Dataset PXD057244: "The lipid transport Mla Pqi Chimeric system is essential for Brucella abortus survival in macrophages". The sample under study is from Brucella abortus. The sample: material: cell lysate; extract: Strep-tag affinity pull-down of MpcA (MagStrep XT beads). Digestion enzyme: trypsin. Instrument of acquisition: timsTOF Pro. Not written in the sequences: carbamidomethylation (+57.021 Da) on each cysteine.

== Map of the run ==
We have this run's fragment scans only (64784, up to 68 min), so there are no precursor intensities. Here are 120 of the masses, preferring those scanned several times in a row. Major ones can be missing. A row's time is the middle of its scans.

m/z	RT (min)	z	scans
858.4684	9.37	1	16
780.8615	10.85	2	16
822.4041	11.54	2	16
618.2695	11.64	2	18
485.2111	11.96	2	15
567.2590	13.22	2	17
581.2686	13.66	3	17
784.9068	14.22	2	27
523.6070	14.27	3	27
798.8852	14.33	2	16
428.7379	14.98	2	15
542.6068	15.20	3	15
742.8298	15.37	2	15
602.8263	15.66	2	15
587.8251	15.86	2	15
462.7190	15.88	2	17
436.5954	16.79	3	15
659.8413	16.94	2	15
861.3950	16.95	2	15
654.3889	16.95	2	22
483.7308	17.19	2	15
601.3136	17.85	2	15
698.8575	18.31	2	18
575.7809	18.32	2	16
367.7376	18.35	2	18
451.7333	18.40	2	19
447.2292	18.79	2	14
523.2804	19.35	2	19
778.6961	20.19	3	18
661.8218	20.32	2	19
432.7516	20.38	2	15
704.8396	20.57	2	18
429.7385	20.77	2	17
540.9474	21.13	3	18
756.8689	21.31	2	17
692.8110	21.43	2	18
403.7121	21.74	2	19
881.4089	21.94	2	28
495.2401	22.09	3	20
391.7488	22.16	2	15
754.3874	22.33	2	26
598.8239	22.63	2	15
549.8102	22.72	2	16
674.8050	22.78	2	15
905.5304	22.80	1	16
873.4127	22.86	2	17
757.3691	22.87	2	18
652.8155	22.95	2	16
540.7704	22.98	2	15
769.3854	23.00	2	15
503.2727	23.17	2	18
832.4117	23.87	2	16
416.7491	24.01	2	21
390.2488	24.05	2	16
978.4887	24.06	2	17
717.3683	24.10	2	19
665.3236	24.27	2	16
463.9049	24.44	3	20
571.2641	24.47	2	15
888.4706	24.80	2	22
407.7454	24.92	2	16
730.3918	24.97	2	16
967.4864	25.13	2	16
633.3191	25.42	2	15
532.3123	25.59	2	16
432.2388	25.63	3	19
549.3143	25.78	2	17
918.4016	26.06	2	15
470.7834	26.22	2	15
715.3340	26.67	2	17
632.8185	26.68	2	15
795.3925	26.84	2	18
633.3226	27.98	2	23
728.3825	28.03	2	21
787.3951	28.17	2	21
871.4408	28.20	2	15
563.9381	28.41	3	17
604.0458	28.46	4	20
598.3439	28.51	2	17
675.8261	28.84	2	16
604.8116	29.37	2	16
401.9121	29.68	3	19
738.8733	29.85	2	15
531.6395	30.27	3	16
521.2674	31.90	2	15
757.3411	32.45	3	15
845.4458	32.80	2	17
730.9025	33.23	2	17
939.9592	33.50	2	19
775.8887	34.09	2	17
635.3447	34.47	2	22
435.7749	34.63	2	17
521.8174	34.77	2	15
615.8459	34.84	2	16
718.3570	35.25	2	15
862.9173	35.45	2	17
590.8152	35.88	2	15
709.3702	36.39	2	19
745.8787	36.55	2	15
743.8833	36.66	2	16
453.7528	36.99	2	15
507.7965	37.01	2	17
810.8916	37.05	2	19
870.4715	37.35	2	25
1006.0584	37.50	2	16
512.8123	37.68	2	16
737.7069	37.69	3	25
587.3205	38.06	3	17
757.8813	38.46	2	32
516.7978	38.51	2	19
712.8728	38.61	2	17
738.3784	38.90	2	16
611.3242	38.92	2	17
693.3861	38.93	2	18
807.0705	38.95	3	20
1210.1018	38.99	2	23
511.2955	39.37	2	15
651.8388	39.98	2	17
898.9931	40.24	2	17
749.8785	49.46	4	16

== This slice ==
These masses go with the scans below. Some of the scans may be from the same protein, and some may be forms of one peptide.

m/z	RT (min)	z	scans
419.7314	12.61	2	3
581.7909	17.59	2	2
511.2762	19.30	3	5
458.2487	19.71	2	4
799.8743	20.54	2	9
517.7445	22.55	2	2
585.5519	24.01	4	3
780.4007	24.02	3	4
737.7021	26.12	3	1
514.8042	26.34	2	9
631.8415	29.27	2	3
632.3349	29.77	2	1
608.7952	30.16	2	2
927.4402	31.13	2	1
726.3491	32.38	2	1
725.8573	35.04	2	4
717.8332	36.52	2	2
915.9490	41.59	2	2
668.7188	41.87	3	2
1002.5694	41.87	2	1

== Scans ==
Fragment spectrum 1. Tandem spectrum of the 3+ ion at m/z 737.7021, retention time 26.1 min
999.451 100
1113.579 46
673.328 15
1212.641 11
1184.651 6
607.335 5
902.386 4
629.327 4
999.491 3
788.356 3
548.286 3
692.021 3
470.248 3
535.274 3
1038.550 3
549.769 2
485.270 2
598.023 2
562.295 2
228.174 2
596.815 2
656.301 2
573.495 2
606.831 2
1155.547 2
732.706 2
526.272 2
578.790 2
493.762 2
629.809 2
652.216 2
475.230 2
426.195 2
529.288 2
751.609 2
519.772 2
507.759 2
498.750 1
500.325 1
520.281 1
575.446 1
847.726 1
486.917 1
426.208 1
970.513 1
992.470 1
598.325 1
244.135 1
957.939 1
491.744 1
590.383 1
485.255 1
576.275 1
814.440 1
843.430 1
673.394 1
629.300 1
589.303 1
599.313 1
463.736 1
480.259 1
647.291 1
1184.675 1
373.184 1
Peak identities: 475.230 [y4]; 576.275 [y5]; 673.328 [y6]; 788.356 [y7]; 902.386 [y8]; 999.451 [y9]; 549.769 [y10++]; 1155.547 [y11]; 485.255 [b4]; 1113.579 [b11]; 1212.641 [b12]; 606.831 [b12++]; 656.301 [y6-NH3]; 470.248 [b9-H2O++]; 1038.550 [b10-H2O]; 519.772 [b10-H2O++]; 548.286 [b11-H2O++]; 598.325 [b12-NH3++]; 1184.651 [a12]
Sequence: LEELKDGATVGVPNDPTNEGR
Estimated confidence: probable, 90%
Protein: Lipoprotein (BruAb2_0273, Q579H7)

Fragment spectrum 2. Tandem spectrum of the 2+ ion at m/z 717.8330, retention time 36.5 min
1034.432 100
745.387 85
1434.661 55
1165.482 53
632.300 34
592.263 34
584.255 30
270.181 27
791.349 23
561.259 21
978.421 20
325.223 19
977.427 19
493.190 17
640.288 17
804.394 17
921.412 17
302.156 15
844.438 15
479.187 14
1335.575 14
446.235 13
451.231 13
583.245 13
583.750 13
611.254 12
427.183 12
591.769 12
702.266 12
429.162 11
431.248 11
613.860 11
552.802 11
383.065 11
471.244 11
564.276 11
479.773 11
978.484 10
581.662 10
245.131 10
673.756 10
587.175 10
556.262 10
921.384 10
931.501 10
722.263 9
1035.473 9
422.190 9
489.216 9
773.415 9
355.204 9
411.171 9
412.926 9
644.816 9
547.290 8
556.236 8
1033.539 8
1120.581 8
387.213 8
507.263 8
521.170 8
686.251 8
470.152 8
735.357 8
Peak identities: 547.290 [y4]; 791.349 [y6]; 977.427 [y8]; 489.216 [y8++]; 1034.432 [y9]; 1165.482 [y10]; 583.245 [y10++]; 1335.575 [y12]; 270.181 [b3]; 1434.661 [p]; 302.156 [GIM internal]; 583.750 [y10++ iso1]
Sequence: VGIMGGEDEDVWK
Estimated confidence: secure, 99%
Protein: Lipoprotein (BruAb2_0273, Q579H7)
Likely interfering peptide: TEFDVVLADGGANK, charge 2, m/z 718.35; its peaks: 446.235 [y5]; 493.190 [b4]; 561.259 [y6]; 592.263 [b5]; 632.300 [y7]; 745.387 [y8]

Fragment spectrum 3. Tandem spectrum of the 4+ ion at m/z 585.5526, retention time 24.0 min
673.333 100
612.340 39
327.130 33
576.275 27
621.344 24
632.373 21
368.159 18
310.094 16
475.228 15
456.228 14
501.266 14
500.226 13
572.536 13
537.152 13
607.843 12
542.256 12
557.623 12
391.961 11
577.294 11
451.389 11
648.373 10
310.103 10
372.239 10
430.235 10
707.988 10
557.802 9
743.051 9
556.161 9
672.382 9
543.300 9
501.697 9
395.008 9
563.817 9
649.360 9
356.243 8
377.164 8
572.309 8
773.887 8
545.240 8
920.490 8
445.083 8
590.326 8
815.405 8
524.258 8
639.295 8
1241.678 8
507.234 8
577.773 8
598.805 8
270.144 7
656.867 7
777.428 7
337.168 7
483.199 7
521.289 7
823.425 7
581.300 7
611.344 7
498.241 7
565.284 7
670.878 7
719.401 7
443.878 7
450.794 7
Relative to scan 1, the neutral mass is about 128.10 Da heavier. The peaks in common include scan 1's y4, y5 and y6. Shifted by that mass, divided by the ion's charge: scan 1's b11 to 1241.678 (b12 here), b12++ to 670.878 (b13++ here).
Peak identities: 475.228 [y4]; 576.275 [y5]; 673.333 [y6]; 337.168 [y6++]; 500.226 [y9++]; 543.300 [b10++]; 1241.678 [b12]; 621.344 [b12++]; 670.878 [b13++]; 719.401 [b14++]; 612.340 [b12-H2O++]; 581.300 [p-NH3++++]; 327.130 [PND internal]
Sequence: KLEELKDGATVGVPNDPTNEGR
Estimated confidence: probable, 90%
Protein: Lipoprotein (BruAb2_0273, Q579H7)

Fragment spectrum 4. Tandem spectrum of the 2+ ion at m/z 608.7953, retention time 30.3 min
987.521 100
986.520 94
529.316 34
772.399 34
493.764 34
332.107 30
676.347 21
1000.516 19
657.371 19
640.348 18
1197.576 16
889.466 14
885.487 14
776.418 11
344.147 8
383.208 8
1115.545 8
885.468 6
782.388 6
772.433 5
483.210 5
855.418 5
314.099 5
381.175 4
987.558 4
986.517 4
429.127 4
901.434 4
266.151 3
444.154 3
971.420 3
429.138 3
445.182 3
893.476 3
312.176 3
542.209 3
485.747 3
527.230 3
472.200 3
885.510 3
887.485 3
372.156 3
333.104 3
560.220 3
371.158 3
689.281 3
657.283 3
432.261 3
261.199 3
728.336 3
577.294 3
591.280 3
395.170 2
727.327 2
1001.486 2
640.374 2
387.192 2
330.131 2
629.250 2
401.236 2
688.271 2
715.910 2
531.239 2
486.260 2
Peak identities: 432.261 [y3]; 529.316 [y4]; 657.371 [y5]; 772.399 [y6]; 885.487 [y7]; 1000.516 [y8]; 1115.545 [y9]; 332.107 [b3]; 560.220 [b5]; 688.271 [b6]; 971.420 [b8]; 640.348 [y5-NH3]; 314.099 [b3-H2O]; 542.209 [b5-H2O]; 344.147 [DDL internal]; 383.208 [PWV internal]
Sequence: TDDLDQPWVK
Estimated confidence: secure, 99%
Protein: Lipoprotein (BruAb2_0273, Q579H7)

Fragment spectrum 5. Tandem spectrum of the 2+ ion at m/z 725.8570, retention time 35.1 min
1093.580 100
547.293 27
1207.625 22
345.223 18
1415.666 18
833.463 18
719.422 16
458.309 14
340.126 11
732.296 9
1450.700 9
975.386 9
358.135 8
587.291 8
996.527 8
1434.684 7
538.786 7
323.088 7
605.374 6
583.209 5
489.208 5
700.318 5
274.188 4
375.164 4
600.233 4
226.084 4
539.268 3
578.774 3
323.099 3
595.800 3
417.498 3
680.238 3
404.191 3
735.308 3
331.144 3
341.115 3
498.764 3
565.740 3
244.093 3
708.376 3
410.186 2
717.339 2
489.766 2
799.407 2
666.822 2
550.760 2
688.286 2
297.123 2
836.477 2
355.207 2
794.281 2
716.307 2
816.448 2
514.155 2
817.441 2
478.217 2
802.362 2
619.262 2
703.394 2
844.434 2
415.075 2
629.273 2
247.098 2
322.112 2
Peak identities: 274.188 [y2]; 345.223 [y3]; 458.309 [y4]; 605.374 [y5]; 719.422 [y6]; 833.463 [y7]; 996.527 [y8]; 498.764 [y8++]; 1093.580 [y9]; 547.293 [y9++]; 1207.625 [y10]; 244.093 [b2]; 358.135 [b3]; 732.296 [b6]; 538.786 [y9-NH3++]; 595.800 [y10-NH3++]; 226.084 [b2-H2O]; 340.126 [b3-H2O]; 975.386 [b8-H2O]; 717.339 [p-NH3++]; 1450.700 [p]; 375.164 [NPY internal]; 489.208 [NNPY internal]
Sequence: ENNPYNNFIAVR
Estimated confidence: secure, 99%
Protein: Lipoprotein (BruAb2_0273, Q579H7)

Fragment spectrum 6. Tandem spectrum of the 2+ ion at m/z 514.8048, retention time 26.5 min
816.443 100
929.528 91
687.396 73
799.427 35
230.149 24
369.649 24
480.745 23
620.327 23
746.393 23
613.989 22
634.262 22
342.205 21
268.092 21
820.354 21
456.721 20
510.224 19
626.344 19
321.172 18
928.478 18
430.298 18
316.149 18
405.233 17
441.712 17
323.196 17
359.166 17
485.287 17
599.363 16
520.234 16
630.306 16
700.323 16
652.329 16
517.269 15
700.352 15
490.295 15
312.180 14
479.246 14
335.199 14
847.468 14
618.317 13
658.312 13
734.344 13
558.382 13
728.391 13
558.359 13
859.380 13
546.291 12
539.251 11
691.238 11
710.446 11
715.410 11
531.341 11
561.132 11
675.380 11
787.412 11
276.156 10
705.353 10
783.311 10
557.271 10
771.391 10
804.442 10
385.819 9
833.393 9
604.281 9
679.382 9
Peak identities: 430.298 [y4]; 558.359 [y5]; 687.396 [y6]; 816.443 [y7]; 929.528 [y8]; 342.205 [b3]; 335.199 [y6-H2O++]; 799.427 [y7-NH3]
Sequence: VLEEQGLIK
Estimated confidence: secure, 99%
Protein: Lipoprotein (BruAb2_0273, Q579H7)

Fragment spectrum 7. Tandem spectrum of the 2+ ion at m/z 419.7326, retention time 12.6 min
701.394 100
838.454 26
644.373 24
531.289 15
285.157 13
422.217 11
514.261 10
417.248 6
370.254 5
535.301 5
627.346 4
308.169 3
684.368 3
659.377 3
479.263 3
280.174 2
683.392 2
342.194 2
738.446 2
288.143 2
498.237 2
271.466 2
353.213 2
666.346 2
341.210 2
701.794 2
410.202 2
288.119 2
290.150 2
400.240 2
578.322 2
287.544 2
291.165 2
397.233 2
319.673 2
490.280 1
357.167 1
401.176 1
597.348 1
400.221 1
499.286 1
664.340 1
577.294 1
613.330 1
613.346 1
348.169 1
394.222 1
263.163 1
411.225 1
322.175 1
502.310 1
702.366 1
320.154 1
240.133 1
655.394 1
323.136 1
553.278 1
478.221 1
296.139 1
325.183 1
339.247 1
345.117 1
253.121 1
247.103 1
Peak identities: 417.248 [y3]; 531.289 [y4]; 644.373 [y5]; 701.394 [y6]; 308.169 [b3]; 422.217 [b4]; 535.301 [b5]; 664.340 [b6]; 400.221 [y3-NH3]; 514.261 [y4-NH3]; 627.346 [y5-NH3]; 683.392 [y6-H2O]; 684.368 [y6-NH3]; 342.194 [y6-H2O++]; 280.174 [a3]; 394.222 [a4]; 838.454 [p]; 285.157 [GLN internal]
Sequence: HGLNIER
Estimated confidence: secure, 99%
Protein: Lipoprotein (BruAb2_0273, Q579H7)

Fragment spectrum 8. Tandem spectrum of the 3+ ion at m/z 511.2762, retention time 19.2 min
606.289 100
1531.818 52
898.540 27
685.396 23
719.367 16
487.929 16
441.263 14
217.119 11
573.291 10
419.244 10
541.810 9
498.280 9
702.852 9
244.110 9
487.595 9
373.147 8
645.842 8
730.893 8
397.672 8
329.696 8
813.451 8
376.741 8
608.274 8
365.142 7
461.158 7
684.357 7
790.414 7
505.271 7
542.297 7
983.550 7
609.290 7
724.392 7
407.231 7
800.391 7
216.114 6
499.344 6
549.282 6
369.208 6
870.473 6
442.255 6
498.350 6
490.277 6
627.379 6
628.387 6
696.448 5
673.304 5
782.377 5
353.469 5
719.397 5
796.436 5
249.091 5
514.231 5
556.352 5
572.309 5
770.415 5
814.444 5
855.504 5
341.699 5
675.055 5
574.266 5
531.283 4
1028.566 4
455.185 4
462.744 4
Peak identities: 606.289 [y5]; 719.367 [y6]; 790.414 [y7]; 645.842 [y11++]; 730.893 [y13++]; 487.595 [y13+++]; 627.379 [b6]; 813.451 [b8]; 407.231 [b8++]; 983.550 [b10]; 217.119 [y2-NH3]; 724.392 [b7-H2O]; 684.357 [b13-H2O++]; 505.271 [p-H2O+++]; 1531.818 [p]
Sequence: AGLKKEDAIGWESK
Estimated confidence: secure, 99%
Protein: Lipoprotein (BruAb2_0273, Q579H7)

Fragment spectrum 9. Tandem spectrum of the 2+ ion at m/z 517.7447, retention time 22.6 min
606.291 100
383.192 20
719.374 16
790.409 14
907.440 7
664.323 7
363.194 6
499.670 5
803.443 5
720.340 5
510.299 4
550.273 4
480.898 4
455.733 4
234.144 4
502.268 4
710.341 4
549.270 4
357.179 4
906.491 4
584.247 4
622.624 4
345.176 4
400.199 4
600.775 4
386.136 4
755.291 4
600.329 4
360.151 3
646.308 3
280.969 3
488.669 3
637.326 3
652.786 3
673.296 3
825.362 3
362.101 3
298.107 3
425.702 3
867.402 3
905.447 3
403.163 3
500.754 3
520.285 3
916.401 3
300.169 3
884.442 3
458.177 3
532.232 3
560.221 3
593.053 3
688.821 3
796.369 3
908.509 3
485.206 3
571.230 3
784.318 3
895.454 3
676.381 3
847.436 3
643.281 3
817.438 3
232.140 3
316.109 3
Compared with scan 8, the neutral mass is about 497.33 Da lighter. Recurring here: scan 8's y5, y6 and y7.
Peak identities: 234.144 [y2]; 363.194 [y3]; 549.270 [y4]; 606.291 [y5]; 719.374 [y6]; 790.409 [y7]; 905.447 [y8]; 316.109 [b3]; 345.176 [y3-H2O]; 532.232 [y4-NH3]; 298.107 [b3-H2O]; 357.179 [DAIG internal]; 403.163 [WES internal]
Sequence: EDAIGWESK
Estimated confidence: secure, 99%
Protein: Lipoprotein (BruAb2_0273, Q579H7)

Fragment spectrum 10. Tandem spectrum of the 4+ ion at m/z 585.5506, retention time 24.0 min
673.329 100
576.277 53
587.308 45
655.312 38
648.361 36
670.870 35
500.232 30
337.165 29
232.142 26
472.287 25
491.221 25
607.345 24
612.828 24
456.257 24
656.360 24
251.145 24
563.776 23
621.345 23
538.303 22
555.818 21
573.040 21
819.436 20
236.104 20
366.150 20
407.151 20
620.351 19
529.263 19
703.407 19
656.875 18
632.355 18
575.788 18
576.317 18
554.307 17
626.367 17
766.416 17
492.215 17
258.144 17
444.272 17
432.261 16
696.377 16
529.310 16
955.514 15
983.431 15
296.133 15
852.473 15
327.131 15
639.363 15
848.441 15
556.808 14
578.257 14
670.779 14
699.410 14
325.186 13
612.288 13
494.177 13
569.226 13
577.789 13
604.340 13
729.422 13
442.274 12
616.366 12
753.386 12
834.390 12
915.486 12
The same precursor as scan 3 and at about the same time. Shared peaks include that scan's b12++, b13++, y5, y6, y6++ and y9++.
Peak identities: 232.142 [y2]; 576.277 [y5]; 673.329 [y6]; 337.165 [y6++]; 500.232 [y9++]; 621.345 [b12++]; 670.870 [b13++]; 655.312 [y6-H2O]; 491.221 [y9-H2O++]; 612.828 [b12-NH3++]; 258.144 [TVG internal]; 327.131 [PND internal]
Sequence: KLEELKDGATVGVPNDPTNEGR
Estimated confidence: uncertain, 60%
Protein: Lipoprotein (BruAb2_0273, Q579H7), if the peptide is right

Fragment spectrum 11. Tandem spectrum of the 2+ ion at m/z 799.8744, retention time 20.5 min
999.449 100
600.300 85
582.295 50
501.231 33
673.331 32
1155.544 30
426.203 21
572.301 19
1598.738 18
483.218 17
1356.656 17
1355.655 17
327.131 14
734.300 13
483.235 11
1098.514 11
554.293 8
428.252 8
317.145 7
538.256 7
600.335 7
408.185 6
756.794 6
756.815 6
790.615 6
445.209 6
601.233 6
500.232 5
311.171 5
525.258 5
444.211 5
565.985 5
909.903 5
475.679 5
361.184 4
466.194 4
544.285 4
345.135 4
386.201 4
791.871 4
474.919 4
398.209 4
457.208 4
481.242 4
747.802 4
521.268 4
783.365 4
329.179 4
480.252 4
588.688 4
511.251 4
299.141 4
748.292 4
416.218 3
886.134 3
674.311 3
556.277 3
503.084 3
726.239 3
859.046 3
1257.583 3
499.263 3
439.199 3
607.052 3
Against scan 1, the neutral mass is about 612.35 Da lighter. Shared peaks include scan 1's y6, y9 and y11. Shifted by that mass: that scan's b11 to 501.231 (b6 here), b12 to 600.300 (b7 here).
Peak identities: 361.184 [y3]; 673.331 [y6]; 999.449 [y9]; 500.232 [y9++]; 1098.514 [y10]; 1155.544 [y11]; 1355.655 [y13]; 444.211 [b5]; 501.231 [b6]; 600.300 [b7]; 327.131 [b4-H2O]; 426.203 [b5-H2O]; 483.218 [b6-H2O]; 582.295 [b7-H2O]; 416.218 [a5]; 572.301 [a7]; 1598.738 [p]; 311.171 [VPN internal]; 1356.656 [y13 iso1]
Sequence: DGATVGVPNDPTNEGR
Estimated confidence: probable, 90%
Protein: Lipoprotein (BruAb2_0273, Q579H7)

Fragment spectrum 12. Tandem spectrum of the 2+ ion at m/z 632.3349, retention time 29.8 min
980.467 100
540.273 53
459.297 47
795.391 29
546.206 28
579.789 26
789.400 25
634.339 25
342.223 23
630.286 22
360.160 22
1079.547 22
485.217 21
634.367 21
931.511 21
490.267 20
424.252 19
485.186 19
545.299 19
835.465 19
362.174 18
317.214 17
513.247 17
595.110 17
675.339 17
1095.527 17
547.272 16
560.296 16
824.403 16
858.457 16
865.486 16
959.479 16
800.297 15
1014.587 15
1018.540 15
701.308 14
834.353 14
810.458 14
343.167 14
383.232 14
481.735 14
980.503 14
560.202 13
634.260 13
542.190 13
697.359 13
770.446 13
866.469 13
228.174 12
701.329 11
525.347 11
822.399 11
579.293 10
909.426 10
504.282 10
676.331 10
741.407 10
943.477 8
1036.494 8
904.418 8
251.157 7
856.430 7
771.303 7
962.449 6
Peak identities: 317.214 [y3]; 547.272 [y5]; 675.339 [y6]; 822.399 [y7]; 909.426 [y8]; 980.467 [y9]; 1079.547 [y10]; 540.273 [y10++]; 962.449 [y9-H2O]; 481.735 [y9-H2O++]; 424.252 [b5-H2O]
Sequence: ALVASFQN(deam)DAVK
Estimated confidence: probable, 95%
Protein: Lipoprotein (BruAb2_0273, Q579H7)

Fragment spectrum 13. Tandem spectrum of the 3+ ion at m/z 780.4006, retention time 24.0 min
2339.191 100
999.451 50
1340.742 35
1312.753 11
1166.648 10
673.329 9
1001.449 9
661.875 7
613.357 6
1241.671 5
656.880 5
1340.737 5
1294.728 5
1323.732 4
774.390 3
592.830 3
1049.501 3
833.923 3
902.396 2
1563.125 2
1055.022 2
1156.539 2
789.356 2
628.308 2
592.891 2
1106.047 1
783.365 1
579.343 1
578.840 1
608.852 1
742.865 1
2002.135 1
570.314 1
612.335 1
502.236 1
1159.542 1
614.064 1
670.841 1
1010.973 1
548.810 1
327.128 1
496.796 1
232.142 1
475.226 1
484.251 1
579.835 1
Same neutral mass as scan 3, at another charge and at about the same time. Recurring here: that scan's b12, y4 and y6.
Peak identities: 232.142 [y2]; 475.226 [y4]; 673.329 [y6]; 902.396 [y8]; 999.451 [y9]; 1049.501 [y20++]; 1106.047 [y21++]; 613.357 [b5]; 592.830 [b11++]; 1241.671 [b12]; 1340.742 [b13]; 1166.648 [b11-H2O]; 612.335 [b12-H2O++]; 661.875 [b13-H2O++]; 1312.753 [a13]; 774.390 [p-H2O+++]; 2339.191 [p]; 327.128 [PND internal]
Sequence: KLEELKDGATVGVPNDPTNEGR
Estimated confidence: probable, 90%
Protein: Lipoprotein (BruAb2_0273, Q579H7)

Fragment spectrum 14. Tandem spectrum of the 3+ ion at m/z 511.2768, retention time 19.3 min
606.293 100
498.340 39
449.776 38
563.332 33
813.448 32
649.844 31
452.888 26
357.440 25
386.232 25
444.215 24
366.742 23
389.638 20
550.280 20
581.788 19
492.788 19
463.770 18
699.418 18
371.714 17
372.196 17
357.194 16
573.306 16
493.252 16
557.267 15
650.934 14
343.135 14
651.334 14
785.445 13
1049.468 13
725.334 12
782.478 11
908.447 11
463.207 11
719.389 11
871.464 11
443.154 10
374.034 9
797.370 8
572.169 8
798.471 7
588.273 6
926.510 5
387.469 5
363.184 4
Peak identities: 363.184 [y3]; 606.293 [y5]; 581.788 [y10++]; 498.340 [b5]; 371.714 [b7++]; 813.448 [b8]; 463.770 [b9++]; 649.844 [b12++]; 588.273 [y5-H2O]; 444.215 [y8-H2O++]; 357.194 [IGW internal]
Sequence: AGLKKEDAIGWESK
Estimated confidence: secure, 99%
Protein: Lipoprotein (BruAb2_0273, Q579H7)

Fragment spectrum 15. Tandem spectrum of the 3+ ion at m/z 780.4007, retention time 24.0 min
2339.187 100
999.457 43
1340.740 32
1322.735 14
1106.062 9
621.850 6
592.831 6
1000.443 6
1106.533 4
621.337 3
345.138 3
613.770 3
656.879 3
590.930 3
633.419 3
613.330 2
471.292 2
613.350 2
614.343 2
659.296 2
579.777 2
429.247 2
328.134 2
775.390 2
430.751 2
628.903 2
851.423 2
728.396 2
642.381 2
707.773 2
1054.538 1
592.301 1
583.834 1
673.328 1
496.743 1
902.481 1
The same precursor as scan 13 and at about the same time. Shared peaks include that scan's b5, b11++, b13, y6, y9 and y21++.
Peak identities: 673.328 [y6]; 999.457 [y9]; 1106.062 [y21++]; 613.350 [b5]; 592.831 [b11++]; 621.337 [b12++]; 1340.740 [b13]; 1054.538 [b20++]; 583.834 [b11-H2O++]; 1322.735 [b13-H2O]; 2339.187 [p]
Sequence: KLEELKDGATVGVPNDPTNEGR
Estimated confidence: probable, 90%
Protein: Lipoprotein (BruAb2_0273, Q579H7)

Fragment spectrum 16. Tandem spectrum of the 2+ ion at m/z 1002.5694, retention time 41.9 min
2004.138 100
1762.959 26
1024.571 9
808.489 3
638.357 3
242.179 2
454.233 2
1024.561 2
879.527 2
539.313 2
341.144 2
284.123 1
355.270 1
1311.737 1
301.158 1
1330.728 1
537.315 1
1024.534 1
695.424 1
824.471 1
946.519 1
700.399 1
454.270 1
Peak identities: 1024.571 [y9]; 1762.959 [y17]; 454.270 [b4]; 808.489 [b8]; 879.527 [b9]; 539.313 [b11++]; 2004.138 [p]; 284.123 [PDA internal]; 341.144 [ENP internal]
Sequence: LKPDAGILATPIDIVENPK
Estimated confidence: probable, 90%
Protein: Lipoprotein (BruAb2_0273, Q579H7)

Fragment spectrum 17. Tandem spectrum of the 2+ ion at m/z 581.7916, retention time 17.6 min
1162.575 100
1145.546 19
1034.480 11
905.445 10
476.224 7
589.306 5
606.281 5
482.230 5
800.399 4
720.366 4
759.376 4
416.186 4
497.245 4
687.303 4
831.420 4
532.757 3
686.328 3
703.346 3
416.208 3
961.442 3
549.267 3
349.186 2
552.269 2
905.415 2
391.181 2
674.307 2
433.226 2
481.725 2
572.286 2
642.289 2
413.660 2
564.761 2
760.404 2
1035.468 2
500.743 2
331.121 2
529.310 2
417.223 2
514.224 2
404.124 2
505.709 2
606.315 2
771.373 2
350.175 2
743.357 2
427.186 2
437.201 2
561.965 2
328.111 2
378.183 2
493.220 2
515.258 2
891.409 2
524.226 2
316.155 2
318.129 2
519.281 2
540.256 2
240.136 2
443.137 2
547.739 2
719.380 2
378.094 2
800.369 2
Relative to scan 9, the neutral mass is about 128.09 Da heavier. The peaks in common include scan 9's y4, y5, y6 and y8.
Peak identities: 549.267 [y4]; 606.281 [y5]; 719.380 [y6]; 905.445 [y8]; 1034.480 [y9]; 800.399 [b7]; 240.136 [b2-H2O]; 427.186 [b4-NH3]; 540.256 [b5-NH3]; 1162.575 [p]
Sequence: KEDAIGWESK
Estimated confidence: probable, 90%
Protein: Lipoprotein (BruAb2_0273, Q579H7)

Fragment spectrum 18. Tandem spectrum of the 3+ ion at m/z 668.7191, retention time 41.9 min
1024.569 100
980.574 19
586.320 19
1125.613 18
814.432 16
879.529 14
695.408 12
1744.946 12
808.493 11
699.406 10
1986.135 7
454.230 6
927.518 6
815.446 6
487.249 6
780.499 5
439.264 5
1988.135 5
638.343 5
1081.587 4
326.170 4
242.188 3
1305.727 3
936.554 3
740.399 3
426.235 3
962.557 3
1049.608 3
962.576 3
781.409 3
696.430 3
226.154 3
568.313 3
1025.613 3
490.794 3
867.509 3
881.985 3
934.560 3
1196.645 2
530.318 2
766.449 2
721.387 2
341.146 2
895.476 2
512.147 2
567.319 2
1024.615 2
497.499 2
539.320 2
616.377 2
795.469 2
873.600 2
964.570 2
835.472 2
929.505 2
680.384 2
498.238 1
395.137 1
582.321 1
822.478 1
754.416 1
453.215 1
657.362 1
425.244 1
Same neutral mass as scan 16, at another charge and at about the same time. Recurring here: that scan's b8, b9, b11++ and y9.
Peak identities: 487.249 [y4]; 586.320 [y5]; 699.406 [y6]; 814.432 [y7]; 927.518 [y8]; 1024.569 [y9]; 1125.613 [y10]; 1196.645 [y11]; 881.985 [y17++]; 242.188 [b2]; 582.321 [b6]; 695.408 [b7]; 808.493 [b8]; 879.529 [b9]; 980.574 [b10]; 490.794 [b10++]; 539.320 [b11++]; 1305.727 [b13]; 226.154 [y2-H2O]; 568.313 [y5-H2O]; 1744.946 [y17-H2O]; 962.576 [b10-H2O]; 530.318 [b11-H2O++]; 815.446 [b16-NH3++]; 780.499 [a8]; 326.170 [PID internal]; 341.146 [ENP internal]; 454.230 [PDAGI internal]
Sequence: LKPDAGILATPIDIVENPK
Estimated confidence: secure, 99%
Protein: Lipoprotein (BruAb2_0273, Q579H7)

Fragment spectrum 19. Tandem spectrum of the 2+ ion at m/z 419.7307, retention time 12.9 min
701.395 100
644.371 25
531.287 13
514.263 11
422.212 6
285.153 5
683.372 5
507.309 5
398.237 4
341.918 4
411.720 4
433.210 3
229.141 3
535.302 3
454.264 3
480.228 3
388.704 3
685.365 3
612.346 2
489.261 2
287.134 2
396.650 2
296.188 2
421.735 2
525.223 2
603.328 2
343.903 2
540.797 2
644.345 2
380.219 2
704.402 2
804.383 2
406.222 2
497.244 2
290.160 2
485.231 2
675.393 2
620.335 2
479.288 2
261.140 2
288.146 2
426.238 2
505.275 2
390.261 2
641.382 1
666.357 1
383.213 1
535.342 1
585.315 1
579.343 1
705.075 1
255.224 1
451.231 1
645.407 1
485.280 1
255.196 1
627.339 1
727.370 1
Same precursor as scan 7 and at about the same time. Shared peaks include scan 7's b4, b5, y4, y5 and y6.
Peak identities: 531.287 [y4]; 644.371 [y5]; 701.395 [y6]; 422.212 [b4]; 535.302 [b5]; 287.134 [y2-NH3]; 514.263 [y4-NH3]; 627.339 [y5-NH3]; 683.372 [y6-H2O]; 290.160 [b3-H2O]; 285.153 [GLN internal]; 398.237 [GLNI internal]
Sequence: HGLNIER
Estimated confidence: secure, 99%
Protein: Lipoprotein (BruAb2_0273, Q579H7)

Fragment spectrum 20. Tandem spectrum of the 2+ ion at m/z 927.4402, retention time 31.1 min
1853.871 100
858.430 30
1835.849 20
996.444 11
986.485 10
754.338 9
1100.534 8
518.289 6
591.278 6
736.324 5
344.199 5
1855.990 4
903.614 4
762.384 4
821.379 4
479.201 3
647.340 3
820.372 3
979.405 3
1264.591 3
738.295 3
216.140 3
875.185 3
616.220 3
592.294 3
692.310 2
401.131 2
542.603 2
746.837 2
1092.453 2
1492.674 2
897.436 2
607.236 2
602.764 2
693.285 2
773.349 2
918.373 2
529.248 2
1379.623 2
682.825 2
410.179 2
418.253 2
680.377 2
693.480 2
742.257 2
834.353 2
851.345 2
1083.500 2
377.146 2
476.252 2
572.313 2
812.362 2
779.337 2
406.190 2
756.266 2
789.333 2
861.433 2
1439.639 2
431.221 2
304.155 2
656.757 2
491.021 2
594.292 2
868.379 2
Peak identities: 518.289 [y4]; 647.340 [y5]; 858.430 [y7]; 986.485 [y8]; 1100.534 [y9]; 1492.674 [y12]; 746.837 [y12++]; 820.372 [y13++]; 476.252 [b4]; 591.278 [b5]; 754.338 [b6]; 868.379 [b7]; 996.444 [b8]; 1083.500 [y9-NH3]; 344.199 [b3-H2O]; 736.324 [b6-H2O]; 851.345 [b7-NH3]; 979.405 [b8-NH3]; 1853.871 [p]; 377.146 [FND internal]
Sequence: ITFNDYNQPNETLER
Estimated confidence: secure, 99%
Protein: Lipoprotein (BruAb2_0273, Q579H7)

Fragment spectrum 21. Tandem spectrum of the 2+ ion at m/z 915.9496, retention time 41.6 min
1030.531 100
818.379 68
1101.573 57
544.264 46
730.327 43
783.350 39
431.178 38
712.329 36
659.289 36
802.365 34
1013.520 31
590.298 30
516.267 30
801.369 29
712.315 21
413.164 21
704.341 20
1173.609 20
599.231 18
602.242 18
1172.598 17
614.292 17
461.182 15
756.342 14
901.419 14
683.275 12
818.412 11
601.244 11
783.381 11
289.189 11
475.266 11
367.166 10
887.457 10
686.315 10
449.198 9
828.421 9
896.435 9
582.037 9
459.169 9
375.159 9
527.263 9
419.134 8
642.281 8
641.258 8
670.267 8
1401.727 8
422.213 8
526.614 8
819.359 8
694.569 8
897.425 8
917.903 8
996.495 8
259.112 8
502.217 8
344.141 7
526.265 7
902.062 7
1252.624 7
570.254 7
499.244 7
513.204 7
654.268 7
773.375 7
Peak identities: 289.189 [y3]; 475.266 [y4]; 590.298 [y5]; 704.341 [y6]; 818.379 [y7]; 1030.531 [y9]; 1101.573 [y10]; 1172.598 [y11]; 431.178 [b4]; 544.264 [b5]; 659.289 [b6]; 730.327 [b7]; 801.369 [b8]; 1013.520 [b10]; 686.315 [y6-H2O]; 413.164 [b4-H2O]; 712.315 [b7-H2O]; 783.350 [b8-H2O]; 896.435 [b9-H2O]; 516.267 [a5]; 773.375 [a8]; 1173.609 [y11 iso1]
Sequence: SIDDLDAAIVNNDWAAK
Estimated confidence: secure, 99%
Protein: Lipoprotein (BruAb2_0273, Q579H7)

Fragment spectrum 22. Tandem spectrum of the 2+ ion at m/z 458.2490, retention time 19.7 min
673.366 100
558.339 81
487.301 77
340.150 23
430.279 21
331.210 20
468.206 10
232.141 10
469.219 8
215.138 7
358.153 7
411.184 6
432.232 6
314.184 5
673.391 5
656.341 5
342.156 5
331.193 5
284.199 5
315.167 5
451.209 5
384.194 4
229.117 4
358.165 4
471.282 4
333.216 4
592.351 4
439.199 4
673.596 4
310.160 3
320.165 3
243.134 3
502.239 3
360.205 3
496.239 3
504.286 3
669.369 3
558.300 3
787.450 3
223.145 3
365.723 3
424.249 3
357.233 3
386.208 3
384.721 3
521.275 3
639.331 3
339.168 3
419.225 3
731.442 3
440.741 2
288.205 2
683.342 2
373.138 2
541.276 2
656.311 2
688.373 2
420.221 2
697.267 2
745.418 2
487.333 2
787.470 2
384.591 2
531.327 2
Peak identities: 232.141 [y2]; 331.210 [y3]; 430.279 [y4]; 487.301 [y5]; 558.339 [y6]; 673.366 [y7]; 243.134 [b2]; 358.165 [b3]; 314.184 [y3-NH3]; 656.341 [y7-NH3]; 384.721 [y8-H2O++]; 340.150 [b3-H2O]; 468.206 [b5-H2O]; 215.138 [a2]; 229.117 [LD internal]
Sequence: ELDAGVVGR
Estimated confidence: secure, 99%
Protein: Lipoprotein (BruAb2_0273, Q579H7)

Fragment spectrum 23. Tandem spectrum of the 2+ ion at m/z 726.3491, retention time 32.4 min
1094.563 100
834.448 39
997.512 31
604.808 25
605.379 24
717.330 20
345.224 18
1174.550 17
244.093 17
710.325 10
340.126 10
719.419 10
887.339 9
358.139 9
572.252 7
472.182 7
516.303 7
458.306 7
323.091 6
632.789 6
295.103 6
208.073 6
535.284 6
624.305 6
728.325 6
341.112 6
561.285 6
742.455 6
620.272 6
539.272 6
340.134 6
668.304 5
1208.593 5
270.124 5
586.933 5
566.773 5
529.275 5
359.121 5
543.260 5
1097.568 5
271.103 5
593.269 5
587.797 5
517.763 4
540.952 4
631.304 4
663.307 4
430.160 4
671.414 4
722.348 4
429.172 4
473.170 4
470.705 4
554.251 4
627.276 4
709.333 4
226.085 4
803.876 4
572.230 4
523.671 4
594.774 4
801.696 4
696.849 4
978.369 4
Against scan 5, this peptide measures about 0.98 Da heavier. Recurring here: that scan's b2, b3, y3, y4, y5 and y6. Shifted by that mass: that scan's y7 to 834.448, y8 to 997.512, y9 to 1094.563.
Peak identities: 345.224 [y3]; 458.306 [y4]; 605.379 [y5]; 719.419 [y6]; 834.448 [y7]; 997.512 [y8]; 1094.563 [y9]; 604.808 [y10++]; 244.093 [b2]; 358.139 [b3]; 539.272 [y9-NH3++]; 226.085 [b2-H2O]; 340.126 [b3-H2O]; 341.112 [b3-NH3]
Sequence: ENNPYN(deam)NFIAVR
Estimated confidence: probable, 95%
Other possibilities: ENNPYNN(deam)FIAVR - outside chance, 5%
Localization is not certain.
Protein: Lipoprotein (BruAb2_0273, Q579H7)

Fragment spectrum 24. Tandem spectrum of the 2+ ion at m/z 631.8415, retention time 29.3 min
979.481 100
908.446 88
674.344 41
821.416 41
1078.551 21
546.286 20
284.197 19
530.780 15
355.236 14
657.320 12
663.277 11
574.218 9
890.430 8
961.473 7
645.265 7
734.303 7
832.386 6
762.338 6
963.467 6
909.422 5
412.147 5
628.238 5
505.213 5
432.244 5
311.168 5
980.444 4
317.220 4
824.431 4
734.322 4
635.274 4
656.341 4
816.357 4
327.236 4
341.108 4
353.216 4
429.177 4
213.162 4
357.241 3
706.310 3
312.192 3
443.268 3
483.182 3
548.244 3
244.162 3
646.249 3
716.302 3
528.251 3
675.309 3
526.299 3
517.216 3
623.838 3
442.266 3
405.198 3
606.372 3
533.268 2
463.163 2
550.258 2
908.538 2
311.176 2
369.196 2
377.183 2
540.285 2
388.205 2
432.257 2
Relative to scan 12, this peptide measures about 0.99 Da lighter. Recurring here: that scan's y3. Moved by the same mass: scan 12's y5 to 546.286, y6 to 674.344, y7 to 821.416, y8 to 908.446, y9 to 979.481.
Peak identities: 317.220 [y3]; 432.244 [y4]; 546.286 [y5]; 674.344 [y6]; 821.416 [y7]; 908.446 [y8]; 979.481 [y9]; 1078.551 [y10]; 284.197 [b3]; 355.236 [b4]; 442.266 [b5]; 656.341 [y6-H2O]; 657.320 [y6-NH3]; 890.430 [y8-H2O]; 961.473 [y9-H2O]; 530.780 [y10-H2O++]; 327.236 [a4]; 213.162 [LV internal]
Sequence: ALVASFQNDAVK
Estimated confidence: secure, 99%
Protein: Lipoprotein (BruAb2_0273, Q579H7)

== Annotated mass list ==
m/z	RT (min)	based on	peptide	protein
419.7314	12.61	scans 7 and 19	HGLNIER	Lipoprotein (Q579H7)
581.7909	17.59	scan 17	KEDAIGWESK	Lipoprotein (Q579H7)
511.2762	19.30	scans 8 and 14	AGLKKEDAIGWESK	Lipoprotein (Q579H7)
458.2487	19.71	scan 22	ELDAGVVGR	Lipoprotein (Q579H7)
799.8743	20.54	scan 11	DGATVGVPNDPTNEGR	Lipoprotein (Q579H7)
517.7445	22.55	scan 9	EDAIGWESK	Lipoprotein (Q579H7)
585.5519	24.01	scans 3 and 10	KLEELKDGATVGVPNDPTNEGR	Lipoprotein (Q579H7)
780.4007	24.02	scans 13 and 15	KLEELKDGATVGVPNDPTNEGR	Lipoprotein (Q579H7)
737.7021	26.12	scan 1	LEELKDGATVGVPNDPTNEGR	Lipoprotein (Q579H7)
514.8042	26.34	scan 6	VLEEQGLIK	Lipoprotein (Q579H7)
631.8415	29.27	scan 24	ALVASFQNDAVK	Lipoprotein (Q579H7)
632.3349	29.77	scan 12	ALVASFQN(deam)DAVK	Lipoprotein (Q579H7)
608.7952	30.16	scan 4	TDDLDQPWVK	Lipoprotein (Q579H7)
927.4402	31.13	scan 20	ITFNDYNQPNETLER	Lipoprotein (Q579H7)
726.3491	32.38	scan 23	ENNPYN(deam)NFIAVR (site uncertain)	Lipoprotein (Q579H7)
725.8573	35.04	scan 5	ENNPYNNFIAVR	Lipoprotein (Q579H7)
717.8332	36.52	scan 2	VGIMGGEDEDVWK	Lipoprotein (Q579H7)
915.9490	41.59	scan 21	SIDDLDAAIVNNDWAAK	Lipoprotein (Q579H7)
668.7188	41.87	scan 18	LKPDAGILATPIDIVENPK	Lipoprotein (Q579H7)
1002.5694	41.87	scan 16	LKPDAGILATPIDIVENPK	Lipoprotein (Q579H7)

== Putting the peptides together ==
- Scans 1, 2, 3, 4, 5, 6, 7, 8, 9, 11, 12, 13, 14, 15, 16, 17, 18, 19, 20, 21, 22, 23 and 24: 16 peptides of Lipoprotein (BruAb2_0273, Q579H7). These scans cover residues 44-56, 65-86, 131-152, 156-183 and 189-262 of its 278 residues. Scan 10 may belong here too.